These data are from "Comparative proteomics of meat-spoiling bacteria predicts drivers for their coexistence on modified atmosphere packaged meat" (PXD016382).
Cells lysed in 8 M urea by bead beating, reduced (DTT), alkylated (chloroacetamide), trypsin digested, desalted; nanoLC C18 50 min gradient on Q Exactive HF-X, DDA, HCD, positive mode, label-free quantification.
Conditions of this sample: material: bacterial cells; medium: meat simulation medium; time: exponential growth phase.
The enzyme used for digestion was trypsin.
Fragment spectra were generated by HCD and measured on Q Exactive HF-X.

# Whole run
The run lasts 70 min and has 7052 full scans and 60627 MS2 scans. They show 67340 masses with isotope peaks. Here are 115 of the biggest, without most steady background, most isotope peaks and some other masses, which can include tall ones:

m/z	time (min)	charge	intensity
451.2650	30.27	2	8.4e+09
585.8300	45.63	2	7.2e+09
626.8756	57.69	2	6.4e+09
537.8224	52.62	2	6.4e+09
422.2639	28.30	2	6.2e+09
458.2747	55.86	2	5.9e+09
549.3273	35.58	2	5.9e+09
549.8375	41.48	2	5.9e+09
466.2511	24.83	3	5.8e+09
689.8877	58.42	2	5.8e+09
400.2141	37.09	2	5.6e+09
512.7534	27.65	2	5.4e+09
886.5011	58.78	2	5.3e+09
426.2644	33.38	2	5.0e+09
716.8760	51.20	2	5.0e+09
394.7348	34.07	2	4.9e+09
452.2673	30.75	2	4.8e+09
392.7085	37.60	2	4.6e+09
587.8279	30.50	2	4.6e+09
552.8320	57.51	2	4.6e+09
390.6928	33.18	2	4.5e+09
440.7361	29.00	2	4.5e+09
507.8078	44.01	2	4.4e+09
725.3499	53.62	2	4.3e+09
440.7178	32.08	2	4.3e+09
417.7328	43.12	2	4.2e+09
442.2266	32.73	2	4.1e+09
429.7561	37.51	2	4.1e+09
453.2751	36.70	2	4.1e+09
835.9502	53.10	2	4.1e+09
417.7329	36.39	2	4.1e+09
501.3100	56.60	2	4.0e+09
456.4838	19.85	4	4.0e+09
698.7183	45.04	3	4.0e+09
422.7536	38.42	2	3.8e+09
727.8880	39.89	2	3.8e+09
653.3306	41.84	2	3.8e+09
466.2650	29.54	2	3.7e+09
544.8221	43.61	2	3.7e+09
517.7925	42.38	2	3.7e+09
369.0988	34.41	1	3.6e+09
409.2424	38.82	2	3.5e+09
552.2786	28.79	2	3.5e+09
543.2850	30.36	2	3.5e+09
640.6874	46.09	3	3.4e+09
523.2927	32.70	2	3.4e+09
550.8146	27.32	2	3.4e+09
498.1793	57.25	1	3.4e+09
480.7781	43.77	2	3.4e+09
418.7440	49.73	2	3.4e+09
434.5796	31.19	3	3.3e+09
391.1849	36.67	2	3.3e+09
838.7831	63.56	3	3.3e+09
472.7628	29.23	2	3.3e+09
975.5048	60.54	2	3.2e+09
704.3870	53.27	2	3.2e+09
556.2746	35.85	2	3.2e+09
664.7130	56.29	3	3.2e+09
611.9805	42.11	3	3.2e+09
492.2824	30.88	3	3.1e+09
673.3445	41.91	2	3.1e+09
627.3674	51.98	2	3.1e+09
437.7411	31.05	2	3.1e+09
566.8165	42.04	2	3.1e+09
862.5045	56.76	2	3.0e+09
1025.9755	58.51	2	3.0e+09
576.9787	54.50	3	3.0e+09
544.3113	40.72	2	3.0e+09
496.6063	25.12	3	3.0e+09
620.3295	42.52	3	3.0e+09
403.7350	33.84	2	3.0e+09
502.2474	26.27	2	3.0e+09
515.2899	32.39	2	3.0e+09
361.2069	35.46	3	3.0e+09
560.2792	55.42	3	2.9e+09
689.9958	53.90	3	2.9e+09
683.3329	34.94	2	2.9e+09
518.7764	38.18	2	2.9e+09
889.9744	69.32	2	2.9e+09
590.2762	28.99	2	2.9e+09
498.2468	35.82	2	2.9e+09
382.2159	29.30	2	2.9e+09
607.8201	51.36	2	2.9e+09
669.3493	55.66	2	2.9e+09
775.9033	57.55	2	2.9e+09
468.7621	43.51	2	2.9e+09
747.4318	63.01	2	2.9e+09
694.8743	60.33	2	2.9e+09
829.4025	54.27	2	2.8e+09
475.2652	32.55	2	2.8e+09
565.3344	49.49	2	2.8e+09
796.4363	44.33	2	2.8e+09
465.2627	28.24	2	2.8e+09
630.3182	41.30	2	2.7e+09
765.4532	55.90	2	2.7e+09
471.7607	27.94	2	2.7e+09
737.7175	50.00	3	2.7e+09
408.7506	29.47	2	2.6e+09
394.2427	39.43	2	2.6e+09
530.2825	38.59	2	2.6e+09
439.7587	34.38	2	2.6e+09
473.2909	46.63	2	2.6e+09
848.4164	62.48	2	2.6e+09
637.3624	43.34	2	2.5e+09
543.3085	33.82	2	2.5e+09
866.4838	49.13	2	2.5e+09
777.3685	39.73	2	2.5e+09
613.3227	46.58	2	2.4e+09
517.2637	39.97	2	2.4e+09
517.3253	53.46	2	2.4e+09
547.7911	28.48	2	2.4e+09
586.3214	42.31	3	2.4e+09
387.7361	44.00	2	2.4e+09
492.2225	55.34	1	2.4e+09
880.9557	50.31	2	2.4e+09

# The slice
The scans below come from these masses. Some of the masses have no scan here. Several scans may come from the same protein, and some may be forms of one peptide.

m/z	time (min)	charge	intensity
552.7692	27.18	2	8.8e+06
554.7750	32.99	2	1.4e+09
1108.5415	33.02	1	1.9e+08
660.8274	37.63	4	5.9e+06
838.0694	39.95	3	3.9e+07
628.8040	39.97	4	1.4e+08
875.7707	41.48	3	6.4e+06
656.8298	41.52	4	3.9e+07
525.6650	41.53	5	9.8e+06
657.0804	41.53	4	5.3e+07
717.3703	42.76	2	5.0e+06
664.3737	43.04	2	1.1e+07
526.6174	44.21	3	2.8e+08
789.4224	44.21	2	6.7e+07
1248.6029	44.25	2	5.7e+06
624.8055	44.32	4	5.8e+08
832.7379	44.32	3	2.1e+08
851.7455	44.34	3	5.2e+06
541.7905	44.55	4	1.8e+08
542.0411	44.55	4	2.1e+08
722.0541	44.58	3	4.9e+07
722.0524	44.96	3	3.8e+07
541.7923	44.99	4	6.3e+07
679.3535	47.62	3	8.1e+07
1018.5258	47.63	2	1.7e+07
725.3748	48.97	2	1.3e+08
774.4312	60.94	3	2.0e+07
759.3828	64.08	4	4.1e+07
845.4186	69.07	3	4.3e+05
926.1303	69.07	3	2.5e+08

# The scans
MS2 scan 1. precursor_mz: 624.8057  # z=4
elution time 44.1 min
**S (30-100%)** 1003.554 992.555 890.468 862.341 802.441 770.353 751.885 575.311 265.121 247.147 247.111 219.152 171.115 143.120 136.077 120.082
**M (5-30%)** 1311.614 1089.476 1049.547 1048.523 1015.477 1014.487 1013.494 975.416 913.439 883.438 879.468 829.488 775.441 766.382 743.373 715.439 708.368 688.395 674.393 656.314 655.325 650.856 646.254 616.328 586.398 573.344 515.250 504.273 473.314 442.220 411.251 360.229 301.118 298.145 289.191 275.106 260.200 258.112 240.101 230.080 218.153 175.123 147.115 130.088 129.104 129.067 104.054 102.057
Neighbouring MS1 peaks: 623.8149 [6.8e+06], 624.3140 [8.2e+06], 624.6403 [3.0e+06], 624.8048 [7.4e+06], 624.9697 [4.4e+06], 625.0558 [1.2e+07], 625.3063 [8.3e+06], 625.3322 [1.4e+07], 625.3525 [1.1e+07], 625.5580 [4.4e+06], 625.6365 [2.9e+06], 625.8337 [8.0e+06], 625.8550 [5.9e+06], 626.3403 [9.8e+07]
Interpreted peaks:
mz,ion
175.123,y1 +R
411.251,y3 +VH
655.325,y5 +ED
770.353,y6 +D
883.438,y7 +I
442.220,y7++
1014.487,y8 +M
1311.614,y11 +PEA
656.314,y11++
913.439,y16++
1013.494,y18++ +SI
171.115,b2 +AV
143.120,a2
102.057,E immonium
104.054,M immonium
Likeliest peptide: AVDNASIDGDKVPEAMIDEDVHR
Match probability: 0.90
Probably mixed in: EQYNEILAAAK (2+, m/z 625.33): y1 147.115, y2 218.153, b2 258.112, y3 289.191, y4 360.229, y5 473.314, y6 586.398, y7 715.439, y8 829.488, y9 992.555

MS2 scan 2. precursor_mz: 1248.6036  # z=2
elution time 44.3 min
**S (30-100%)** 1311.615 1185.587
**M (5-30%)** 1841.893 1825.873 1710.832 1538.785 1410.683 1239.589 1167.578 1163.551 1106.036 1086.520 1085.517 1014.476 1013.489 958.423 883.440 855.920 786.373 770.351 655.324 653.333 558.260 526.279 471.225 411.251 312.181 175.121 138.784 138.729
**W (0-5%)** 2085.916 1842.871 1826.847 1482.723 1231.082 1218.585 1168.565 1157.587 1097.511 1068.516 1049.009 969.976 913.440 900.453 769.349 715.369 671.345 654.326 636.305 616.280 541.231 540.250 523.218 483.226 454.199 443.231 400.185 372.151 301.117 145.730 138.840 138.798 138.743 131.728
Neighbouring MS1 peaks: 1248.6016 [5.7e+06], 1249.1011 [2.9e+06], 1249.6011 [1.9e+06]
Same neutral mass as scan 1, at another charge and at about the same time. Recurring here: that scan's y3, y5, y6, y7, y8, y11, y16++ and y18++.
Interpreted peaks:
mz,ion
175.121,y1 +R
312.181,y2 +H
411.251,y3 +V
526.279,y4 +D
655.324,y5 +E
770.351,y6 +D
883.440,y7 +I
1014.476,y8 +M
1085.517,y9 +A
1311.615,y11 +PE
1410.683,y12 +V
1538.785,y13 +K
1710.832,y15 +GD
855.920,y15++
1825.873,y16 +D
913.440,y16++
969.976,y17++ +I
1013.489,y18++ +S
1049.009,y19++ +A
1106.036,y20++ +N
1163.551,y21++ +D
400.185,b4
471.225,b5 +A
558.260,b6 +S
671.345,b7 +I
786.373,b8 +D
958.423,b10 +GD
1086.520,b11 +K
1185.587,b12 +V
1482.723,b15 +PEA
1841.893,b18 +MID
1097.511,y20-NH3++
454.199,b5-NH3
540.250,b6-H2O
541.231,b6-NH3
653.333,b7-H2O
769.349,b8-NH3
1068.516,b11-H2O
1167.578,b12-H2O
1168.565,b12-NH3
443.231,a5
1157.587,a12
1239.589,precursor-H2O++
301.117,int DNA
Likeliest peptide: AVDNASIDGDKVPEAMIDEDVHR
Match probability: 0.99

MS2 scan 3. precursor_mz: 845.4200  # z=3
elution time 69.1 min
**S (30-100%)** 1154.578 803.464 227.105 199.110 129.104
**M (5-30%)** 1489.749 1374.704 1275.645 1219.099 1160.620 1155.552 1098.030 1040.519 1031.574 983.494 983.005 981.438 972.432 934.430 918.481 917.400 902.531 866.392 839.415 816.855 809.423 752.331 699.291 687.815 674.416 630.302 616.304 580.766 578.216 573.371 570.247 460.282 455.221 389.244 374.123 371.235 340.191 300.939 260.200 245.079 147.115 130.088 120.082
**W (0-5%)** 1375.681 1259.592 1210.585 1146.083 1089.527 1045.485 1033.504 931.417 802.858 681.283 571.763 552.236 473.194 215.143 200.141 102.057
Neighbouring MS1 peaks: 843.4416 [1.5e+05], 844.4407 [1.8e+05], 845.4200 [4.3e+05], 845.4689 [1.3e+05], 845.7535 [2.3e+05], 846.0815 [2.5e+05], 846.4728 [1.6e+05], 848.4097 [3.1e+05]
Interpreted peaks:
mz,ion
147.115,y1 +K
260.200,y2 +L
389.244,y3 +E
460.282,y4 +A
573.371,y5 +L
674.416,y6 +T
803.464,y7 +E
902.531,y8 +V
1031.574,y9 +E
1160.620,y10 +E
1275.645,y11 +D
1374.704,y12 +V
1489.749,y13 +D
809.423,y14++ +K
918.481,y16++ +FA
983.005,y17++ +E
1040.519,y18++ +D
1098.030,y19++ +D
1154.578,y20++ +I
1219.099,y21++ +E
227.105,b2 +PE
340.191,b3 +I
455.221,b4 +D
570.247,b5 +D
699.291,b6 +E
917.400,b8 +FA
1045.485,b9 +K
580.766,b10++ +D
1259.592,b11 +V
630.302,b11++
687.815,b12++ +D
752.331,b13++ +E
816.855,b14++ +E
866.392,b15++ +V
981.438,b17++ +ET
129.104,y1-H2O
130.088,y1-NH3
371.235,y3-H2O
1089.527,y19-NH3++
1210.585,y21-NH3++
552.236,b5-H2O
681.283,b6-H2O
571.763,b10-H2O++
972.432,b17-H2O++
199.110,a2
839.415,precursor-H2O+++
200.141,int AK
215.143,int TL
245.079,int DE
374.123,int DEE
473.194,int EIDD
102.057,E immonium
120.082,F immonium
Likeliest peptide: PEIDDEFAKDVDEEVETLAELK
Match probability: 0.99

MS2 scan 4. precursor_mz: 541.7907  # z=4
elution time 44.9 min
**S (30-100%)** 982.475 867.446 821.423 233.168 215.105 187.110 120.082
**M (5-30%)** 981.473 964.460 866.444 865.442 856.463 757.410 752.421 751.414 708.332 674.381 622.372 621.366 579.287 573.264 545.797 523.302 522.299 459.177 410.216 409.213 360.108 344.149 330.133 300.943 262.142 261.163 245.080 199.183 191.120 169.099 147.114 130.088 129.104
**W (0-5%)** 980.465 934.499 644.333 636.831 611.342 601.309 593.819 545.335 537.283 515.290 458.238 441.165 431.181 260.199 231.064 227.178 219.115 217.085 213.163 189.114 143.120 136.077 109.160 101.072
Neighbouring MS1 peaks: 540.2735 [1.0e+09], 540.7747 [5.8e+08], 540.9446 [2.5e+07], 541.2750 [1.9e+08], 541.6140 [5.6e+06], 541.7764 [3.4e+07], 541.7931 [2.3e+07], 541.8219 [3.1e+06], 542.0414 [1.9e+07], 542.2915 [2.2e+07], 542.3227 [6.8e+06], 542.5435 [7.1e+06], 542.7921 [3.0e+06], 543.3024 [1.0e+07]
Interpreted peaks:
mz,ion
147.114,y1 +K
260.199,y2 +I
545.335,y5 +DAV
674.381,y6 +E
537.283,b10++
601.309,b11++ +Q
636.831,b12++ +A
129.104,y1-H2O
130.088,y1-NH3
101.072,Q immonium
120.082,F immonium
Likeliest peptide: KLTEDKAESAQAAFEDAVIK
Match probability: 0.90
Probably mixed in: VDDEVLFDK (2+, m/z 540.27): b2 215.105, y2 262.142, b3 330.133, y3 409.213, b4 459.177, y4 522.299, y5 621.366, y7 865.442, y8 980.465

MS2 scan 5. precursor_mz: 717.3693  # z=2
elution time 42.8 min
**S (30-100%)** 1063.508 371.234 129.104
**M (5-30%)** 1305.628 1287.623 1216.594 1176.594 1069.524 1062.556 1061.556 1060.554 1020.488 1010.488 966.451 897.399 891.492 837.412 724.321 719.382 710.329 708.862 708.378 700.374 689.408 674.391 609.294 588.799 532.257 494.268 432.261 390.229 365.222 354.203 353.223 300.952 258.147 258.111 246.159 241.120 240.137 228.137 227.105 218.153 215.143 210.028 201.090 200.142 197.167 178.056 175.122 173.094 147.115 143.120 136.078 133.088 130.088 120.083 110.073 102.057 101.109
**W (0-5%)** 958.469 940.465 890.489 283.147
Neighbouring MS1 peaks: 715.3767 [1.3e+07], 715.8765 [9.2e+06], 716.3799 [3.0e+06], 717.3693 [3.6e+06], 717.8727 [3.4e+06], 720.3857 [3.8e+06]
Interpreted peaks:
mz,ion
147.115,y1 +K
218.153,y2 +A
365.222,y3 +F
494.268,y4 +E
609.294,y5 +D
724.321,y6 +D
837.412,y7 +I
966.451,y8 +E
1063.508,y9 +P
532.257,y9++
1176.594,y10 +L
588.799,y10++
1305.628,y11 +E
258.147,b2 +KE
371.234,b3 +L
940.465,b8
1069.524,b9 +E
1216.594,b10 +F
1287.623,b11 +A
129.104,y1-H2O
130.088,y1-NH3
200.142,y2-H2O
240.137,b2-H2O
241.120,b2-NH3
353.223,b3-H2O
354.203,b3-NH3
101.109,a1
708.862,precursor-NH3++
227.105,int PE
102.057,E immonium
120.083,F immonium
Likeliest peptide: KELPEIDDEFAK
Match probability: 0.95
Runners-up: KELPELDDEFAK, probability 0.05
Leucine and isoleucine cannot be told apart here.

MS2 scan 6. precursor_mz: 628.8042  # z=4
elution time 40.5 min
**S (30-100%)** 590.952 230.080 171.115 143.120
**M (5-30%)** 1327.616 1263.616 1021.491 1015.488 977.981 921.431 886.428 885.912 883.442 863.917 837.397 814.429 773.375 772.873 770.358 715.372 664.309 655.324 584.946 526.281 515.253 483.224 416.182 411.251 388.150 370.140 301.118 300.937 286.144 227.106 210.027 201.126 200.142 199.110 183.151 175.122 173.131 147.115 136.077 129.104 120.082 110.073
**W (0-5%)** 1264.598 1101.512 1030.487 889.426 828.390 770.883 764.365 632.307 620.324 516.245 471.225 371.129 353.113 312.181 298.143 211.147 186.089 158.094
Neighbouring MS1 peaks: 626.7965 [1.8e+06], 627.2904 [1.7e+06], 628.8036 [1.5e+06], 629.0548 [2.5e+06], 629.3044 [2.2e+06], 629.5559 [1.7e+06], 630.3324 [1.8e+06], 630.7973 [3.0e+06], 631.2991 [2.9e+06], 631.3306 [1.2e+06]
Relative to scan 1, this peptide measures about 15.99 Da heavier. The peaks in common include scan 1's b2, y1, y3, y5, y6 and y7. Moved by the same mass, divided by the ion's charge: scan 1's y11 to 1327.616, y11++ to 664.309, y16++ to 921.431, y18++ to 1021.491.
Interpreted peaks:
mz,ion
175.122,y1 +R
312.181,y2 +H
411.251,y3 +V
526.281,y4 +D
655.324,y5 +E
770.358,y6 +D
883.442,y7 +I
1101.512,y9 +AM(+15.99)
1327.616,y11 +PE
664.309,y11++
863.917,y15++
921.431,y16++ +D
977.981,y17++ +I
1021.491,y18++ +S
171.115,b2 +AV
286.144,b3 +D
471.225,b5 +NA
158.094,y1-NH3
1263.616,y11-CH4SO
632.307,y11-CH4SO++
143.120,a2
173.131,int SI-CO
186.089,int NA
199.110,int PE-CO
201.126,int SI
227.106,int PE
230.080,int DN
298.143,int PEA
301.118,int DNA
388.150,int DNAS
416.182,int DGDK
110.073,H immonium
Likeliest peptide: AVDNASIDGDKVPEAM(+15.99)IDEDVHR
Match probability: 0.99

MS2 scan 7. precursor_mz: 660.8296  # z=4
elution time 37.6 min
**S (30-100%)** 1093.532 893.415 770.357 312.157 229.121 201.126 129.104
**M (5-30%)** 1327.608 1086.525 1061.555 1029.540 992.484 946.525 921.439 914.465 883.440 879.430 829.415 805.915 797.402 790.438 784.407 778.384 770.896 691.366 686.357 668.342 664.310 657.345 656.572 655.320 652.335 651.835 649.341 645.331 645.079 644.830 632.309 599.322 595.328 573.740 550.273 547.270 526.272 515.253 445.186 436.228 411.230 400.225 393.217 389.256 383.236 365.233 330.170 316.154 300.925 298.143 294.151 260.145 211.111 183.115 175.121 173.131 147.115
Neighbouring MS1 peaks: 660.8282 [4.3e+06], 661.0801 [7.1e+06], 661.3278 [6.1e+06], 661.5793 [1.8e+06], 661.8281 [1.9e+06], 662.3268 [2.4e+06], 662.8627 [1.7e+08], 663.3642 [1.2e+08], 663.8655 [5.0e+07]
Against scan 6, this peptide measures about 128.10 Da heavier. The peaks in common include scan 6's y1, y4, y5, y6, y7, y11, y11++ and y16++. Shifted by that mass: scan 6's b5 to 599.322 (b6 here).
Interpreted peaks:
mz,ion
175.121,y1 +R
526.272,y4 +DVH
655.320,y5 +E
770.357,y6 +D
883.440,y7 +I
1327.608,y11
664.310,y11++
921.439,y16++
599.322,b6
686.357,b7 +S
400.225,b8++ +I
914.465,b9 +D
1086.525,b11 +GD
657.345,b13++ +KV
805.915,b16++ +PEA
879.430,b17++ +M(+15.99)
632.309,y11-CH4SO++
183.115,b2-NH3
668.342,b7-H2O
797.402,b16-NH3++
644.830,precursor-CH4SO++++
656.572,precursor-NH3++++
298.143,int PEA
316.154,int SID
645.079,precursor-CH4SO++++ iso1
645.331,precursor-CH4SO++++ iso2
Likeliest peptide: KAVDNASIDGDKVPEAM(+15.99)IDEDVHR
Match probability: 0.99
Probably mixed in: EVTVDEVNAAM(+15.99)K (2+, m/z 661.32): y1 147.115, b2 229.121, y2 294.151, b3 330.170, y4 436.228, y5 550.273, y6 649.341, y7 778.384, y8 893.415, y9 992.484, y10 1093.532

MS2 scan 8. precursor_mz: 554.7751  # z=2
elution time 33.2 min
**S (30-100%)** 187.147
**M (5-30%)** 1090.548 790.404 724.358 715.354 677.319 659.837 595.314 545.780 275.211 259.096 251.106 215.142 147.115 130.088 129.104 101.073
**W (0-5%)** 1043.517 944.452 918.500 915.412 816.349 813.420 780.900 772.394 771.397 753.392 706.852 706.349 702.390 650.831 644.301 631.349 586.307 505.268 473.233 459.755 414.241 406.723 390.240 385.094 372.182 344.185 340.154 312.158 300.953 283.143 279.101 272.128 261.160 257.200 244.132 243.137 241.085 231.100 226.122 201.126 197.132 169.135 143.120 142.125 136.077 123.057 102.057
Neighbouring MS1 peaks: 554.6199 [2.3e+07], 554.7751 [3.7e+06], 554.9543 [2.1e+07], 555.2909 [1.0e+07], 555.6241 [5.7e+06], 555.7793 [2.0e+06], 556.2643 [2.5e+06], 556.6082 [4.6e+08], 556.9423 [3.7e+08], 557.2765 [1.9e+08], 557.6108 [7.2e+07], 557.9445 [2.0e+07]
Interpreted peaks:
mz,ion
147.115,y1 +K
261.160,y2 +N
631.349,y6
702.390,y7 +A
279.101,b2 +DY
129.104,y1-H2O
130.088,y1-NH3
244.132,y2-NH3
813.420,y8-NH3
406.723,y8-H2O++
251.106,a2
101.073,Q immonium
136.077,Y immonium
Likeliest peptide: DYQAADLANK
Match probability: 0.90
Probably mixed in: TLEEVGDKLGDDDKK (3+, m/z 554.62): b2 215.142, y2 275.211, b3 344.185, y3 390.240, b4 473.233, y4 505.268, y6 677.319, y7 790.404, y8 918.500, y10 1090.548

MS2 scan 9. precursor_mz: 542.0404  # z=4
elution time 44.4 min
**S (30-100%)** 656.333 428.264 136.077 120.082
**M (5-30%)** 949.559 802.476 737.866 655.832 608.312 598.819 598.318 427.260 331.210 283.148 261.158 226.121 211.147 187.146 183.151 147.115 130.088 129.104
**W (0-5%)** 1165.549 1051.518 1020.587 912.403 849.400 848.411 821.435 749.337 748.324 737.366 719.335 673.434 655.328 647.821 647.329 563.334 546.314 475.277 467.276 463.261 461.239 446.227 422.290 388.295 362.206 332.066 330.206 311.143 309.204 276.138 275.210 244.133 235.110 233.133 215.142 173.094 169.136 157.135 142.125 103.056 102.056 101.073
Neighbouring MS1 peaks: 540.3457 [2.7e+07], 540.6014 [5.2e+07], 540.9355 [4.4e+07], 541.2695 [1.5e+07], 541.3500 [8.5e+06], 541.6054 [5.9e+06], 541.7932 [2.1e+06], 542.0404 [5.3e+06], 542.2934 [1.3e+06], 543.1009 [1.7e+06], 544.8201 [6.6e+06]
Interpreted peaks:
mz,ion
147.115,y1 +K
275.210,y2 +K
388.295,y3 +I
673.434,y6 +DAV
802.476,y7 +E
475.277,y8++ +F
1020.587,y9 +A
546.314,y10++ +A
215.142,b2 +LT
129.104,y1-H2O
130.088,y1-NH3
187.146,a2
101.073,Q immonium
102.056,E immonium
120.082,F immonium
Likeliest peptide: LTEDKAESAQAAFEDAVIKK at M+1
Match probability: 0.90

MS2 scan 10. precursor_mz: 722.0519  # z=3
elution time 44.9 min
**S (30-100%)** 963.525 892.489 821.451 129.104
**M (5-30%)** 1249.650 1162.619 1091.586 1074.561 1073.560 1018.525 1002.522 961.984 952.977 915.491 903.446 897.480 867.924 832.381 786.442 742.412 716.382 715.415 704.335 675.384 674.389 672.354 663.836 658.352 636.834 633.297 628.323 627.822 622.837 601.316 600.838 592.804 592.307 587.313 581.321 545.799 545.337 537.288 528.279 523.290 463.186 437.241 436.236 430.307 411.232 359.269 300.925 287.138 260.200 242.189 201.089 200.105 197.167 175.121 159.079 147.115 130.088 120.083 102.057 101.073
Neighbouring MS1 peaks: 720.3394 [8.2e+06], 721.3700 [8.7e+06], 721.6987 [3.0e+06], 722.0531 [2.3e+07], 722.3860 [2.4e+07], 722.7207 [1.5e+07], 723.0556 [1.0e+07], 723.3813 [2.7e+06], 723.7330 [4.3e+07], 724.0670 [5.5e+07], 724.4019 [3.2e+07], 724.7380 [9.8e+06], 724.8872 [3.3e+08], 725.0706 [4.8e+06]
Same neutral mass as scan 4, in a different charge state and at about the same time. Shared peaks include that scan's b10++, b11++, b12++, y1, y2 and y5.
Interpreted peaks:
mz,ion
147.115,y1 +K
260.200,y2 +I
359.269,y3 +V
430.307,y4 +A
545.337,y5 +D
821.451,y7 +FE
411.232,y7++
892.489,y8 +A
963.525,y9 +A
1091.586,y10 +Q
1162.619,y11 +A
1249.650,y12 +S
961.984,y18++
1018.525,y19++ +L
242.189,b2 +KL
587.313,b5 +TED
786.442,b7 +KA
915.491,b8 +E
1002.522,b9 +S
1073.560,b10 +A
537.288,b10++
601.316,b11++ +Q
636.834,b12++ +A
672.354,b13++ +A
867.924,b16++ +FED
903.446,b17++ +A
952.977,b18++ +V
129.104,y1-H2O
130.088,y1-NH3
1074.561,y10-NH3
897.480,b8-H2O
528.279,b10-H2O++
592.307,b11-H2O++
592.804,b11-NH3++
627.822,b12-H2O++
628.323,b12-NH3++
663.836,b13-NH3++
716.382,precursor-NH3+++
159.079,int SA
200.105,int AQ
201.089,int AE
287.138,int SAQ
463.186,int AFED
101.073,Q immonium
102.057,E immonium
120.083,F immonium
Likeliest peptide: KLTEDKAESAQAAFEDAVIK
Match probability: 0.99

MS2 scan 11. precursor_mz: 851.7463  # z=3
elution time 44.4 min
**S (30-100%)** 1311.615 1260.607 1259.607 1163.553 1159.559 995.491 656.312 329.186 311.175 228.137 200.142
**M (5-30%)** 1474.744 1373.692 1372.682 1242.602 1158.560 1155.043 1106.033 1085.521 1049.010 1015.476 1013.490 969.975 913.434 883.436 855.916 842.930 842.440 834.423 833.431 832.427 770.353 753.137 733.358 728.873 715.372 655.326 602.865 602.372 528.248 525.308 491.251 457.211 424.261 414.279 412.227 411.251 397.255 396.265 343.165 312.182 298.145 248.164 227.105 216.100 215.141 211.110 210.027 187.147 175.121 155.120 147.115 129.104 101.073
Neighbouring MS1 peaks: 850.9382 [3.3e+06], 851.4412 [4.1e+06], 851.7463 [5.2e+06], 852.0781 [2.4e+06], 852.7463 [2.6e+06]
Against scan 1, the neutral mass is about 57.02 Da heavier. Shared peaks include that scan's y3, y5, y6, y7, y11, y11++, y16++ and y18++. Shifted by that mass: scan 1's b2 to 228.137.
Interpreted peaks:
mz,ion
175.121,y1 +R
312.182,y2 +H
411.251,y3 +V
655.326,y5 +ED
770.353,y6 +D
883.436,y7 +I
1085.521,y9 +AM
1311.615,y11 +PE
656.312,y11++
855.916,y15++
913.434,y16++ +D
969.975,y17++ +I
1013.490,y18++ +S
1049.010,y19++ +A
1106.033,y20++ +N
1163.553,y21++ +D
228.137,b2 +(+57.02)-AV
343.165,b3 +D
457.211,b4 +N
528.248,b5 +A
1242.602,b12
1155.043,y21-NH3++
101.073,a1
200.142,a2
227.105,int PE
298.145,int PEA
Likeliest peptide: (+57.02)-AVDNASIDGDKVPEAMIDEDVHR
Match probability: 0.55
Runners-up: another sequence or form, probability 0.45

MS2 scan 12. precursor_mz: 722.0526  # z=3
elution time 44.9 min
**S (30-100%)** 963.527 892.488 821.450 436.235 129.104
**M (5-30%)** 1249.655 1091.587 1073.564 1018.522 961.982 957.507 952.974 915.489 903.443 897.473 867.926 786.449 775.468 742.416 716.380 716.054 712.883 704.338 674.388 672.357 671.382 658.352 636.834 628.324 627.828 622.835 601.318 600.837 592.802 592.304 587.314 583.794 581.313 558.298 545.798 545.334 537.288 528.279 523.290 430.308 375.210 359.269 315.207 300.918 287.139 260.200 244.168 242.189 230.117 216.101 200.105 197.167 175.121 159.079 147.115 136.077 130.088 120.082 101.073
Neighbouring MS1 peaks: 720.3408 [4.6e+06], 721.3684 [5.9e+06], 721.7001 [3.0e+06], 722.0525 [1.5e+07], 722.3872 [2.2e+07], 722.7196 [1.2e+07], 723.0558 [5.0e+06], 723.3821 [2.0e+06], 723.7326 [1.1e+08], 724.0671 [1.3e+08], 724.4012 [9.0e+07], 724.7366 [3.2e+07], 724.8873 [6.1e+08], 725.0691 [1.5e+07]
Same precursor as scan 10 and at about the same time. Shared peaks include scan 10's y5, y7, y8, y9, y10, y12, y18++ and y19++.
Interpreted peaks:
mz,ion
147.115,y1 +K
260.200,y2 +I
359.269,y3 +V
430.308,y4 +A
545.334,y5 +D
674.388,y6 +E
821.450,y7 +F
892.488,y8 +A
963.527,y9 +A
1091.587,y10 +Q
1249.655,y12 +SA
961.982,y18++
1018.522,y19++ +L
242.189,b2 +KL
587.314,b5 +TED
786.449,b7 +KA
915.489,b8 +E
1073.564,b10 +SA
537.288,b10++
601.318,b11++ +Q
636.834,b12++ +A
672.357,b13++ +A
867.926,b16++ +FED
903.443,b17++ +A
952.974,b18++ +V
129.104,y1-H2O
130.088,y1-NH3
897.473,b8-H2O
528.279,b10-H2O++
592.304,b11-H2O++
592.802,b11-NH3++
627.828,b12-H2O++
628.324,b12-NH3++
716.054,precursor-H2O+++
716.380,precursor-NH3+++
159.079,int SA
200.105,int AQ
287.139,int SAQ
101.073,Q immonium
120.082,F immonium
Likeliest peptide: KLTEDKAESAQAAFEDAVIK
Match probability: 0.99
Probably mixed in: AGTMTTVHAYTASQALQDAPK (3+, m/z 721.37): b3 230.117, y2 244.168, y3 315.207, y5 558.298, y6 671.382, y7 742.416, y9 957.507

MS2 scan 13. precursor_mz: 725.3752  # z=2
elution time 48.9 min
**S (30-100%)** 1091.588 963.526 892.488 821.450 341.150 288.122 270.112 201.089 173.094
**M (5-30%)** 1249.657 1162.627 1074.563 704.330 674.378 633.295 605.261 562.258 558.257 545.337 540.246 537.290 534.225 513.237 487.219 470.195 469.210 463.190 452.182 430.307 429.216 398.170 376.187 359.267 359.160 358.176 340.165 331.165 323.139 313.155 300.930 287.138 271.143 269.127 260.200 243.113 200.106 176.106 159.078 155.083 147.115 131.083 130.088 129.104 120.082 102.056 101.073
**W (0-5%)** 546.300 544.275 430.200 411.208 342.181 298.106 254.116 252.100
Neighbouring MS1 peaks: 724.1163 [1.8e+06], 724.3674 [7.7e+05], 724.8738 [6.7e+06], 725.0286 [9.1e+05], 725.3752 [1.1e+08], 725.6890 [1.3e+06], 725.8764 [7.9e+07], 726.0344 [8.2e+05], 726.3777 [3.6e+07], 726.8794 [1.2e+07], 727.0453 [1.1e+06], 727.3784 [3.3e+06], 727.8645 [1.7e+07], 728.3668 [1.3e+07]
Relative to scan 4, the neutral mass is about 714.40 Da lighter. Recurring here: scan 4's y1, y2, y5 and y6.
Interpreted peaks:
mz,ion
147.115,y1 +K
260.200,y2 +I
359.267,y3 +V
430.307,y4 +A
545.337,y5 +D
674.378,y6 +E
821.450,y7 +F
892.488,y8 +A
963.526,y9 +A
1091.588,y10 +Q
546.300,y10++
1162.627,y11 +A
1249.657,y12 +S
201.089,b2 +AE
288.122,b3 +S
359.160,b4 +A
487.219,b5 +Q
558.257,b6 +A
129.104,y1-H2O
130.088,y1-NH3
1074.563,y10-NH3
537.290,y10-H2O++
270.112,b3-H2O
341.150,b4-H2O
469.210,b5-H2O
470.195,b5-NH3
540.246,b6-H2O
173.094,a2
331.165,a4
131.083,int SA-CO
159.078,int SA
200.106,int AQ
269.127,int SAQ-H2O
271.143,int AQA
287.138,int SAQ
342.181,int AQAA
358.176,int SAQA
463.190,int AFED
101.073,Q immonium
102.056,E immonium
120.082,F immonium
Likeliest peptide: AESAQAAFEDAVIK
Match probability: 0.99

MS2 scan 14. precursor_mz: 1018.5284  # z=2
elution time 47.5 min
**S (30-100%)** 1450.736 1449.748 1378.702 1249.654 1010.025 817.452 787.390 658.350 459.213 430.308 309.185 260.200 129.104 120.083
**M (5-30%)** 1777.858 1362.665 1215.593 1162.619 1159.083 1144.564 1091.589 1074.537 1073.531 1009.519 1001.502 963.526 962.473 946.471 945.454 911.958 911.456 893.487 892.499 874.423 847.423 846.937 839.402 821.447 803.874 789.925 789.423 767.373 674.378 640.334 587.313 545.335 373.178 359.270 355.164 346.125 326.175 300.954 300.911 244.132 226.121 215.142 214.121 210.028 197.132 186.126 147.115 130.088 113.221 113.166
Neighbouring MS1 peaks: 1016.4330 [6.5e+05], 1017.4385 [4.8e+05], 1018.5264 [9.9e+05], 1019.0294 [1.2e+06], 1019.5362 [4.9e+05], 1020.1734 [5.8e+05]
Against scan 4, the neutral mass is about 128.09 Da lighter. Recurring here: that scan's y1, y2, y5 and y6.
Interpreted peaks:
mz,ion
147.115,y1 +K
260.200,y2 +I
359.270,y3 +V
430.308,y4 +A
545.335,y5 +D
674.378,y6 +E
821.447,y7 +F
892.499,y8 +A
963.526,y9 +A
1091.589,y10 +Q
1162.619,y11 +A
1249.654,y12 +S
1378.702,y13 +E
1449.748,y14 +A
789.423,y15++ +K
846.937,y16++ +D
911.456,y17++ +E
215.142,b2 +LT
459.213,b4 +ED
587.313,b5 +K
658.350,b6 +A
787.390,b7 +E
874.423,b8 +S
945.454,b9 +A
1073.531,b10 +Q
1144.564,b11 +A
1215.593,b12 +A
1362.665,b13 +F
803.874,b15++ +ED
839.402,b16++ +A
129.104,y1-H2O
130.088,y1-NH3
197.132,b2-H2O
326.175,b3-H2O
640.334,b6-H2O
1009.519,precursor-H2O++
1010.025,precursor-NH3++
244.132,int DK
355.164,int EDK-H2O
373.178,int EDK
120.083,F immonium
789.925,y15++ iso1
911.958,y17++ iso1
1074.537,b10 iso1
Likeliest peptide: LTEDKAESAQAAFEDAVIK
Match probability: 0.99

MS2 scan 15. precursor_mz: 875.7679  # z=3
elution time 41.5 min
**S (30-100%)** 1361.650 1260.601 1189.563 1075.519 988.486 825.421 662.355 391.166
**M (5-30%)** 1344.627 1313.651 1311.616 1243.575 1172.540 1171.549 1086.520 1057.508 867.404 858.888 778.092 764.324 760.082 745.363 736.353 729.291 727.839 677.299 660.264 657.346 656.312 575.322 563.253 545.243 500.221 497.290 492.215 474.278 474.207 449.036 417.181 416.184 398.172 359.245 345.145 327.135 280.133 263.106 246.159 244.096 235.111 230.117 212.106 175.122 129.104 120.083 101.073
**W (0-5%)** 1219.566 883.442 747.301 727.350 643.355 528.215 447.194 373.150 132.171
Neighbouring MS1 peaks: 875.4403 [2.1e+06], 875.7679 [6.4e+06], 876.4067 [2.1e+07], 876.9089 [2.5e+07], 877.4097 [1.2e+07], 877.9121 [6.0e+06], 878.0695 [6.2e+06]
Interpreted peaks:
mz,ion
175.122,y1 +R
883.442,y7
1311.616,y11
656.312,y11++
1086.520,b11
657.346,b13++ +KV
Likeliest peptide: KAVDNASIDGDKVPEAMIDEDVHR at M+1
Match probability: 0.60
Runners-up: another sequence or form, probability 0.40

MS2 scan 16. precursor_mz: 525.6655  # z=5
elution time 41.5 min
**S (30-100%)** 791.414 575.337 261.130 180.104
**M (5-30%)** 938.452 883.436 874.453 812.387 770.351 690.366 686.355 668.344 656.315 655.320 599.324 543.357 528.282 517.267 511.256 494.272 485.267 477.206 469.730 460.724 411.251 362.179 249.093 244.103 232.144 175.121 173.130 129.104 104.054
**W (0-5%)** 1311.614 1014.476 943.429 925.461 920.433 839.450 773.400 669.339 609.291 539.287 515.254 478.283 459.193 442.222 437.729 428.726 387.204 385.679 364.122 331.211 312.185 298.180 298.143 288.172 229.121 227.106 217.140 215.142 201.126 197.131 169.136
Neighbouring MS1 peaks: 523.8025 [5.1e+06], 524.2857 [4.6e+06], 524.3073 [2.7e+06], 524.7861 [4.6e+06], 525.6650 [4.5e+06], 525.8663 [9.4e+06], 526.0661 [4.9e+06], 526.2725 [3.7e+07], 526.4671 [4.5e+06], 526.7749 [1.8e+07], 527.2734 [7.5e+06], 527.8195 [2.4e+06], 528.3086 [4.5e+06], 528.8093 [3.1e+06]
Compared with scan 7, this peptide measures about 16.00 Da lighter. Shared peaks include that scan's b6, b7, y1, y5, y6 and y7. Shifted by that mass, divided by the ion's charge: that scan's y11 to 1311.614, y11++ to 656.315.
Interpreted peaks:
mz,ion
175.121,y1 +R
312.185,y2 +H
411.251,y3 +V
655.320,y5 +ED
770.351,y6 +D
385.679,y6++
883.436,y7 +I
442.222,y7++
1014.476,y8 +M
1311.614,y11 +PEA
656.315,y11++
609.291,y16+++
528.282,b5
599.324,b6 +A
686.355,b7 +S
511.256,b5-NH3
668.344,b7-H2O
104.054,M immonium
Likeliest peptide: KAVDNASIDGDKVPEAMIDEDVHR
Match probability: 0.90
Probably mixed in: IM(+15.99)TDPFVGR (2+, m/z 526.28): y2 232.144, b2 261.130, y3 331.211, b3 362.179, b4 477.206, y4 478.283, y5 575.337, y6 690.366, y7 791.414, y8 938.452

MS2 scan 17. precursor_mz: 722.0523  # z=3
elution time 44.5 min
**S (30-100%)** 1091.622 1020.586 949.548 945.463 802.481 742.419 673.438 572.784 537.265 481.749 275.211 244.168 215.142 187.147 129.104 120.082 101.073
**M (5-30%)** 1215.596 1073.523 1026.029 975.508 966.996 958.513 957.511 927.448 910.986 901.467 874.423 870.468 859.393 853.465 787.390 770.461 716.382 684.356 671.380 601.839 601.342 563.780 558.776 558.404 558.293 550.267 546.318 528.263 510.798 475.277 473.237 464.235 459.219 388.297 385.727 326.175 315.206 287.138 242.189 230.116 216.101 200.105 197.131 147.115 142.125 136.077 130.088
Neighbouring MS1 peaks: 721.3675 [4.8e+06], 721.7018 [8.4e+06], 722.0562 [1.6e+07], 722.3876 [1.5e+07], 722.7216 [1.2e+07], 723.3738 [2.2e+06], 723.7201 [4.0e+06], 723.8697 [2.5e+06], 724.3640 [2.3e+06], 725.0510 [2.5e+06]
Compared with scan 14, this peptide measures about 128.09 Da heavier. Recurring here: that scan's b2, b7, b8, b9, b10, b12 and y1. Moved by the same mass: scan 14's y2 to 388.297 (y3 here), y4 to 558.404 (y5 here), y5 to 673.438 (y6 here), y6 to 802.481 (y7 here), y7 to 949.548 (y8 here).
Interpreted peaks:
mz,ion
147.115,y1 +K
275.211,y2 +K
388.297,y3 +I
558.404,y5 +AV
673.438,y6 +D
802.481,y7 +E
949.548,y8 +F
475.277,y8++
1020.586,y9 +A
510.798,y9++
1091.622,y10 +A
546.318,y10++
853.465,y16++
910.986,y17++ +D
975.508,y18++ +E
1026.029,y19++ +T
684.356,y19+++
215.142,b2 +LT
787.390,b7
874.423,b8 +S
945.463,b9 +A
473.237,b9++
1073.523,b10 +Q
537.265,b10++
572.784,b11++ +A
1215.596,b12 +A
129.104,y1-H2O
130.088,y1-NH3
601.342,y11-H2O++
966.996,y18-NH3++
197.131,b2-H2O
326.175,b3-H2O
927.448,b9-H2O
464.235,b9-H2O++
528.263,b10-H2O++
563.780,b11-H2O++
187.147,a2
716.382,precursor-NH3+++
200.105,int AQ
242.189,int IK
287.138,int SAQ
101.073,Q immonium
120.082,F immonium
601.839,y11-H2O++ iso1
Likeliest peptide: LTEDKAESAQAAFEDAVIKK
Match probability: 0.99
Probably mixed in: AGTMTTVHAYTASQALQDAPK (3+, m/z 721.37): b3 230.116, y2 244.168, y3 315.206, y5 558.293, y6 671.380, y7 742.419, y9 957.511

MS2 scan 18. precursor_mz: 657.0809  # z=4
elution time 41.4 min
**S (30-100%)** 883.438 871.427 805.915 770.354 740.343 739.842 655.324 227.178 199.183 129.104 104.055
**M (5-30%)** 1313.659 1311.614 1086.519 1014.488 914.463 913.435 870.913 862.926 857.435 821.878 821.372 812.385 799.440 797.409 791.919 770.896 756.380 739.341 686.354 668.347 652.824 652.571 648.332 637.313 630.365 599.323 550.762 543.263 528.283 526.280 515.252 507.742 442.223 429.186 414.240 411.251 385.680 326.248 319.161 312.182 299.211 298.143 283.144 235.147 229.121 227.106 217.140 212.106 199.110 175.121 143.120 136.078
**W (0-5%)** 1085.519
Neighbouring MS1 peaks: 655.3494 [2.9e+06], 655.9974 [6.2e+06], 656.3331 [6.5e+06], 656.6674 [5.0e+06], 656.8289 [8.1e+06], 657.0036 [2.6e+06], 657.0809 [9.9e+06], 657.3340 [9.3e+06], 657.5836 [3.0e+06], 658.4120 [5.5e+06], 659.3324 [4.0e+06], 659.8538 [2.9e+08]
Interpreted peaks:
mz,ion
175.121,y1 +R
312.182,y2 +H
411.251,y3 +V
526.280,y4 +D
655.324,y5 +E
770.354,y6 +D
385.680,y6++
883.438,y7 +I
442.223,y7++
1014.488,y8 +M
507.742,y8++
1085.519,y9 +A
543.263,y9++
1311.614,y11 +PE
913.435,y16++
299.211,b3 +KAV
414.240,b4 +D
528.283,b5 +N
599.323,b6 +A
686.354,b7 +S
799.440,b8 +I
914.463,b9 +D
1086.519,b11 +GD
805.915,b16++
637.313,y5-H2O
319.161,y5-H2O++
199.110,b4-NH3++
668.347,b7-H2O
797.409,b16-NH3++
862.926,b17-NH3++
652.571,precursor-NH3++++
227.106,int PE
229.121,int ID
298.143,int PEA
429.186,int PEAM
104.055,M immonium
652.824,precursor-NH3++++ iso1
Likeliest peptide: KAVDNASIDGDKVPEAMIDEDVHR at M+1
Match probability: 0.99

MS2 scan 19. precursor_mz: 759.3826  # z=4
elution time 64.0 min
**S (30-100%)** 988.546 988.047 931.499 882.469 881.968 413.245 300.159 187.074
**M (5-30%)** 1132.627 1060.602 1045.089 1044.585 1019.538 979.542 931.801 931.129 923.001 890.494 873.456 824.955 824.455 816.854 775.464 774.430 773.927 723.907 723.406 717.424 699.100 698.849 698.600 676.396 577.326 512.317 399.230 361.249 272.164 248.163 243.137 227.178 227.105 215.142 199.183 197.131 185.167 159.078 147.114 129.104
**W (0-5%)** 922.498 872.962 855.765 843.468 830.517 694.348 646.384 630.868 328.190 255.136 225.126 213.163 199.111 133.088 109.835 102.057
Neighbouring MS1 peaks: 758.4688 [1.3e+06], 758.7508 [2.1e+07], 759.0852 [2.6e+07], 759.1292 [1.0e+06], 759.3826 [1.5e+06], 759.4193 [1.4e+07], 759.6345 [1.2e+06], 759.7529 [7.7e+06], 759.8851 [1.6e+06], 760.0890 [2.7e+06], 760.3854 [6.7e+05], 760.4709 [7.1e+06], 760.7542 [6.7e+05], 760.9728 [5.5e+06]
Interpreted peaks:
mz,ion
147.114,y1 +K
646.384,y5
717.424,y6 +A
830.517,y7 +L
1060.602,y9 +ET
855.765,y22+++
931.129,y24+++ +PE
698.600,y24++++
243.137,b2 +EL
129.104,y1-H2O
225.126,b2-H2O
102.057,a1
215.142,a2
698.849,y24++++ iso1
699.100,y24++++ iso2
Likeliest peptide: ELPEIDDEFAKDVDEEVETLAELKEK at M+1
Match probability: 0.60
Runners-up: another sequence or form, probability 0.40

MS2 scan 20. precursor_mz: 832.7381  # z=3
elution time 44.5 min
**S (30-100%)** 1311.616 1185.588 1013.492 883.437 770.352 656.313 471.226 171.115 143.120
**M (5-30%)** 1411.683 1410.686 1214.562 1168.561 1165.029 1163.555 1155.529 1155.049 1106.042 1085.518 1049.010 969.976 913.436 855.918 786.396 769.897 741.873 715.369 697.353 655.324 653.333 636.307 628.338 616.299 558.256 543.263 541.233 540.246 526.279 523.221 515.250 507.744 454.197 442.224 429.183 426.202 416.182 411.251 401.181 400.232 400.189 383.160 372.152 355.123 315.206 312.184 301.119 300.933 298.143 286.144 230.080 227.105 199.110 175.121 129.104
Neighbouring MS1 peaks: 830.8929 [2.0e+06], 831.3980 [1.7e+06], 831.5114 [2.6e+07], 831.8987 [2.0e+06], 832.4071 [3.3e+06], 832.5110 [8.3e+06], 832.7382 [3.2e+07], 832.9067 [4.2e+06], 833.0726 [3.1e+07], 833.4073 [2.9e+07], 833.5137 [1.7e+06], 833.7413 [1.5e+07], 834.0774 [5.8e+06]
Same neutral mass as scan 2, at another charge and at about the same time. The peaks in common include that scan's y12, y15++, y16++, y17++, y18++, y19++, y20++ and y21++.
Interpreted peaks:
mz,ion
175.121,y1 +R
312.184,y2 +H
411.251,y3 +V
526.279,y4 +D
655.324,y5 +E
770.352,y6 +D
883.437,y7 +I
442.224,y7++
507.744,y8++ +M
1085.518,y9 +A
543.263,y9++
1214.562,y10 +E
1311.616,y11 +P
656.313,y11++
1410.686,y12 +V
769.897,y13++ +K
855.918,y15++ +GD
913.436,y16++ +D
969.976,y17++ +I
1013.492,y18++ +S
1049.010,y19++ +A
1106.042,y20++ +N
1163.555,y21++ +D
171.115,b2 +AV
286.144,b3 +D
400.189,b4 +N
471.226,b5 +A
558.256,b6 +S
1185.588,b12
1411.683,b14 +PE
741.873,b15++ +A
383.160,b4-NH3
454.197,b5-NH3
540.246,b6-H2O
541.233,b6-NH3
653.333,b7-H2O
1168.561,b12-NH3
143.120,a2
199.110,int PE-CO
227.105,int PE
230.080,int DN
298.143,int PEA
301.119,int DNA
416.182,int DGDK
429.183,int PEAM
Likeliest peptide: AVDNASIDGDKVPEAMIDEDVHR
Match probability: 0.99

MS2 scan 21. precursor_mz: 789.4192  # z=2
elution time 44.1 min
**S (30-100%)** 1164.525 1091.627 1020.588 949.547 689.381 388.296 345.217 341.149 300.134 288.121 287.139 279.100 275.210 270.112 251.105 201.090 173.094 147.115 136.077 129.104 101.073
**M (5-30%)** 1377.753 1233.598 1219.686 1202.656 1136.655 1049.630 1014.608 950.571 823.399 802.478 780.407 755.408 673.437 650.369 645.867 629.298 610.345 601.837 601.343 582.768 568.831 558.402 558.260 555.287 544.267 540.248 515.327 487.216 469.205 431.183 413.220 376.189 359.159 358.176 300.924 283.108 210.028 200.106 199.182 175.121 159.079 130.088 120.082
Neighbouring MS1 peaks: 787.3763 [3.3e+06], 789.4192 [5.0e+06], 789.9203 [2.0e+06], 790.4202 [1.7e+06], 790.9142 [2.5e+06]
Against scan 13, the neutral mass is about 128.09 Da heavier. The peaks in common include that scan's b2, b3, b4, b5, b6 and y1. Shifted by that mass: scan 13's y2 to 388.296 (y3 here), y4 to 558.402 (y5 here), y5 to 673.437 (y6 here), y6 to 802.478 (y7 here), y7 to 949.547 (y8 here).
Interpreted peaks:
mz,ion
147.115,y1 +K
275.210,y2 +K
388.296,y3 +I
558.402,y5 +AV
673.437,y6 +D
802.478,y7 +E
949.547,y8 +F
1020.588,y9 +A
1091.627,y10 +A
1219.686,y11 +Q
610.345,y11++
645.867,y12++ +A
1377.753,y13 +S
689.381,y13++
201.090,b2 +AE
288.121,b3 +S
359.159,b4 +A
487.216,b5 +Q
558.260,b6 +A
629.298,b7 +A
129.104,y1-H2O
130.088,y1-NH3
1202.656,y11-NH3
601.343,y11-H2O++
601.837,y11-NH3++
270.112,b3-H2O
341.149,b4-H2O
469.205,b5-H2O
540.248,b6-H2O
173.094,a2
780.407,precursor-H2O++
159.079,int SA
200.106,int AQ
287.139,int SAQ
358.176,int SAQA
101.073,Q immonium
120.082,F immonium
Likeliest peptide: AESAQAAFEDAVIKK
Match probability: 0.99

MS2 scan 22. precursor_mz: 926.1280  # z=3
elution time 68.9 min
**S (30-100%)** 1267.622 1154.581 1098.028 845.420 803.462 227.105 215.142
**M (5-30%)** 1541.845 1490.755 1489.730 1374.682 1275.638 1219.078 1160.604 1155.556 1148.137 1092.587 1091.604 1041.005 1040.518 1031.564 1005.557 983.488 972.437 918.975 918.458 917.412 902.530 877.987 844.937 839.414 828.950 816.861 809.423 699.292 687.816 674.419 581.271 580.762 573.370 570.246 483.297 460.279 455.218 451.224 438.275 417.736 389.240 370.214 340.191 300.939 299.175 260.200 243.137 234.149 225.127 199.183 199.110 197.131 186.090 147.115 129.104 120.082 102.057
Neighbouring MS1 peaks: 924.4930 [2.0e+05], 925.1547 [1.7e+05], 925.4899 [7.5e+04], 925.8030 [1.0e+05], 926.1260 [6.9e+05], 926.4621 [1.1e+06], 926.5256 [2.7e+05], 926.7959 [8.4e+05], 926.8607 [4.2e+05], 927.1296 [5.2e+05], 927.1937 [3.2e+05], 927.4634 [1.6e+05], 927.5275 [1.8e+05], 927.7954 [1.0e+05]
Relative to scan 3, the neutral mass is about 242.12 Da heavier. The two peak together, so the shorter may have broken off the longer in the ion source. The peaks in common include scan 3's y11, y12, y13, y14++, y18++, y19++, y20++ and y21++.
Interpreted peaks:
mz,ion
147.115,y1 +K
260.200,y2 +L
389.240,y3 +E
460.279,y4 +A
573.370,y5 +L
674.419,y6 +T
803.462,y7 +E
902.530,y8 +V
1031.564,y9 +E
1160.604,y10 +E
1275.638,y11 +D
1374.682,y12 +V
1489.730,y13 +D
809.423,y14++ +K
844.937,y15++ +A
918.458,y16++ +F
1040.518,y18++ +DE
1098.028,y19++ +D
1154.581,y20++ +I
1219.078,y21++ +E
1267.622,y22++ +P
845.420,y22+++
243.137,b2 +EL
340.191,b3 +P
129.104,y1-H2O
225.127,b2-H2O
451.224,b4-H2O
102.057,a1
215.142,a2
199.110,int PE-CO
227.105,int PE
455.218,int PEID
570.246,int PEIDD
699.292,int PEIDDE
120.082,F immonium
Likeliest peptide: ELPEIDDEFAKDVDEEVETLAELK
Match probability: 0.99

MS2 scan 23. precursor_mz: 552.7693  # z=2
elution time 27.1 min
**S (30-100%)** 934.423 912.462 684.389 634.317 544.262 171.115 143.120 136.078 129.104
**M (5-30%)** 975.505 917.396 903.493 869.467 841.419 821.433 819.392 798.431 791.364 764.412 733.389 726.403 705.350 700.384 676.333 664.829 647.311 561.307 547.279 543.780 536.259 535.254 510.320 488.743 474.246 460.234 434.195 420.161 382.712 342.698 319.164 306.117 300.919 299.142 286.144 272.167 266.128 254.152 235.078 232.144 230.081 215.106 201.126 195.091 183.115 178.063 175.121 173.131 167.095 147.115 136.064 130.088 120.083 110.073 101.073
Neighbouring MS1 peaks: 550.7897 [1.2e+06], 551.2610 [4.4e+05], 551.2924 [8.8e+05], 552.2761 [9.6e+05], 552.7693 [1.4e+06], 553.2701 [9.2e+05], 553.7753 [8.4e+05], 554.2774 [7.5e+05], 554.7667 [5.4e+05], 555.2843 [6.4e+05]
Relative to scan 2, the neutral mass is about 1391.67 Da lighter. Shifted by that mass: that scan's y13 to 147.115 (y1 here), y15 to 319.164 (y3 here), y16 to 434.195 (y4 here).
Interpreted peaks:
mz,ion
147.115,y1 +K
319.164,y3 +GD
434.195,y4 +D
547.279,y5 +I
634.317,y6 +S
705.350,y7 +A
819.392,y8 +N
934.423,y9 +D
171.115,b2 +AV
286.144,b3 +D
129.104,y1-H2O
130.088,y1-NH3
917.396,y9-NH3
143.120,a2
544.262,precursor-NH3++
Likeliest peptide: AVDNASIDGDK
Match probability: 0.99
Probably mixed in: M(+15.99)SANPIANGGR (2+, m/z 552.27): y1 175.121, y2 232.144, b2 235.078, b3 306.117, b4 420.161, y5 474.246, y7 684.389, y8 798.431, y9 869.467

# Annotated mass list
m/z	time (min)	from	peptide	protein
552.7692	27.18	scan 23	AVDNASIDGDK	tig
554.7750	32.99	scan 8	DYQAADLANK	tig
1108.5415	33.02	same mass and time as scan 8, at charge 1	DYQAADLANK	tig
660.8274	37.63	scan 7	KAVDNASIDGDKVPEAM(+15.99)IDEDVHR	tig
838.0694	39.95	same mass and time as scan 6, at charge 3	AVDNASIDGDKVPEAM(+15.99)IDEDVHR	tig
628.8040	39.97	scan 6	AVDNASIDGDKVPEAM(+15.99)IDEDVHR	tig
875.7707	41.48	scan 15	KAVDNASIDGDKVPEAMIDEDVHR at M+1 (uncertain)	tig, if the peptide is right
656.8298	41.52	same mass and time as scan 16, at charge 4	KAVDNASIDGDKVPEAMIDEDVHR	tig
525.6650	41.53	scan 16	KAVDNASIDGDKVPEAMIDEDVHR	tig
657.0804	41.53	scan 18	KAVDNASIDGDKVPEAMIDEDVHR at M+1	tig
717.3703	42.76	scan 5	KELPEIDDEFAK	tig
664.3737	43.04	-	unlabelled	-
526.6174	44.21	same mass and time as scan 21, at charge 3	AESAQAAFEDAVIKK	tig
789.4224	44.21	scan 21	AESAQAAFEDAVIKK	tig
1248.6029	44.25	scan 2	AVDNASIDGDKVPEAMIDEDVHR	tig
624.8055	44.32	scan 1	AVDNASIDGDKVPEAMIDEDVHR	tig
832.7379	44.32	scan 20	AVDNASIDGDKVPEAMIDEDVHR	tig
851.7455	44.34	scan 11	(+57.02)-AVDNASIDGDKVPEAMIDEDVHR (uncertain)	tig, if the peptide is right
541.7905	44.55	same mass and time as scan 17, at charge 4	LTEDKAESAQAAFEDAVIKK	tig
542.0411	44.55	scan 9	LTEDKAESAQAAFEDAVIKK at M+1	tig
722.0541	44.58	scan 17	LTEDKAESAQAAFEDAVIKK	tig
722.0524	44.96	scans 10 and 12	KLTEDKAESAQAAFEDAVIK	tig
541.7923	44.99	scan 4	KLTEDKAESAQAAFEDAVIK	tig
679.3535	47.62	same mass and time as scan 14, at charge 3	LTEDKAESAQAAFEDAVIK	tig
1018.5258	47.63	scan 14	LTEDKAESAQAAFEDAVIK	tig
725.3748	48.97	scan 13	AESAQAAFEDAVIK	tig
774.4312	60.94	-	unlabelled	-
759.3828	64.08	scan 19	ELPEIDDEFAKDVDEEVETLAELKEK at M+1 (uncertain)	tig, if the peptide is right
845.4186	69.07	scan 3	PEIDDEFAKDVDEEVETLAELK	tig
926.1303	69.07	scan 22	ELPEIDDEFAKDVDEEVETLAELK	tig

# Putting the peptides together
- Scans 1, 2, 3, 4, 5, 6, 7, 8, 9, 10, 12, 13, 14, 16, 17, 18, 20, 21, 22 and 23: 12 peptides of Trigger factor (tig, A0AB35FYB7). These scans cover residues 224-233, 247-271 and 277-320 of its 431 residues. Scans 11, 15 and 19 may belong here too.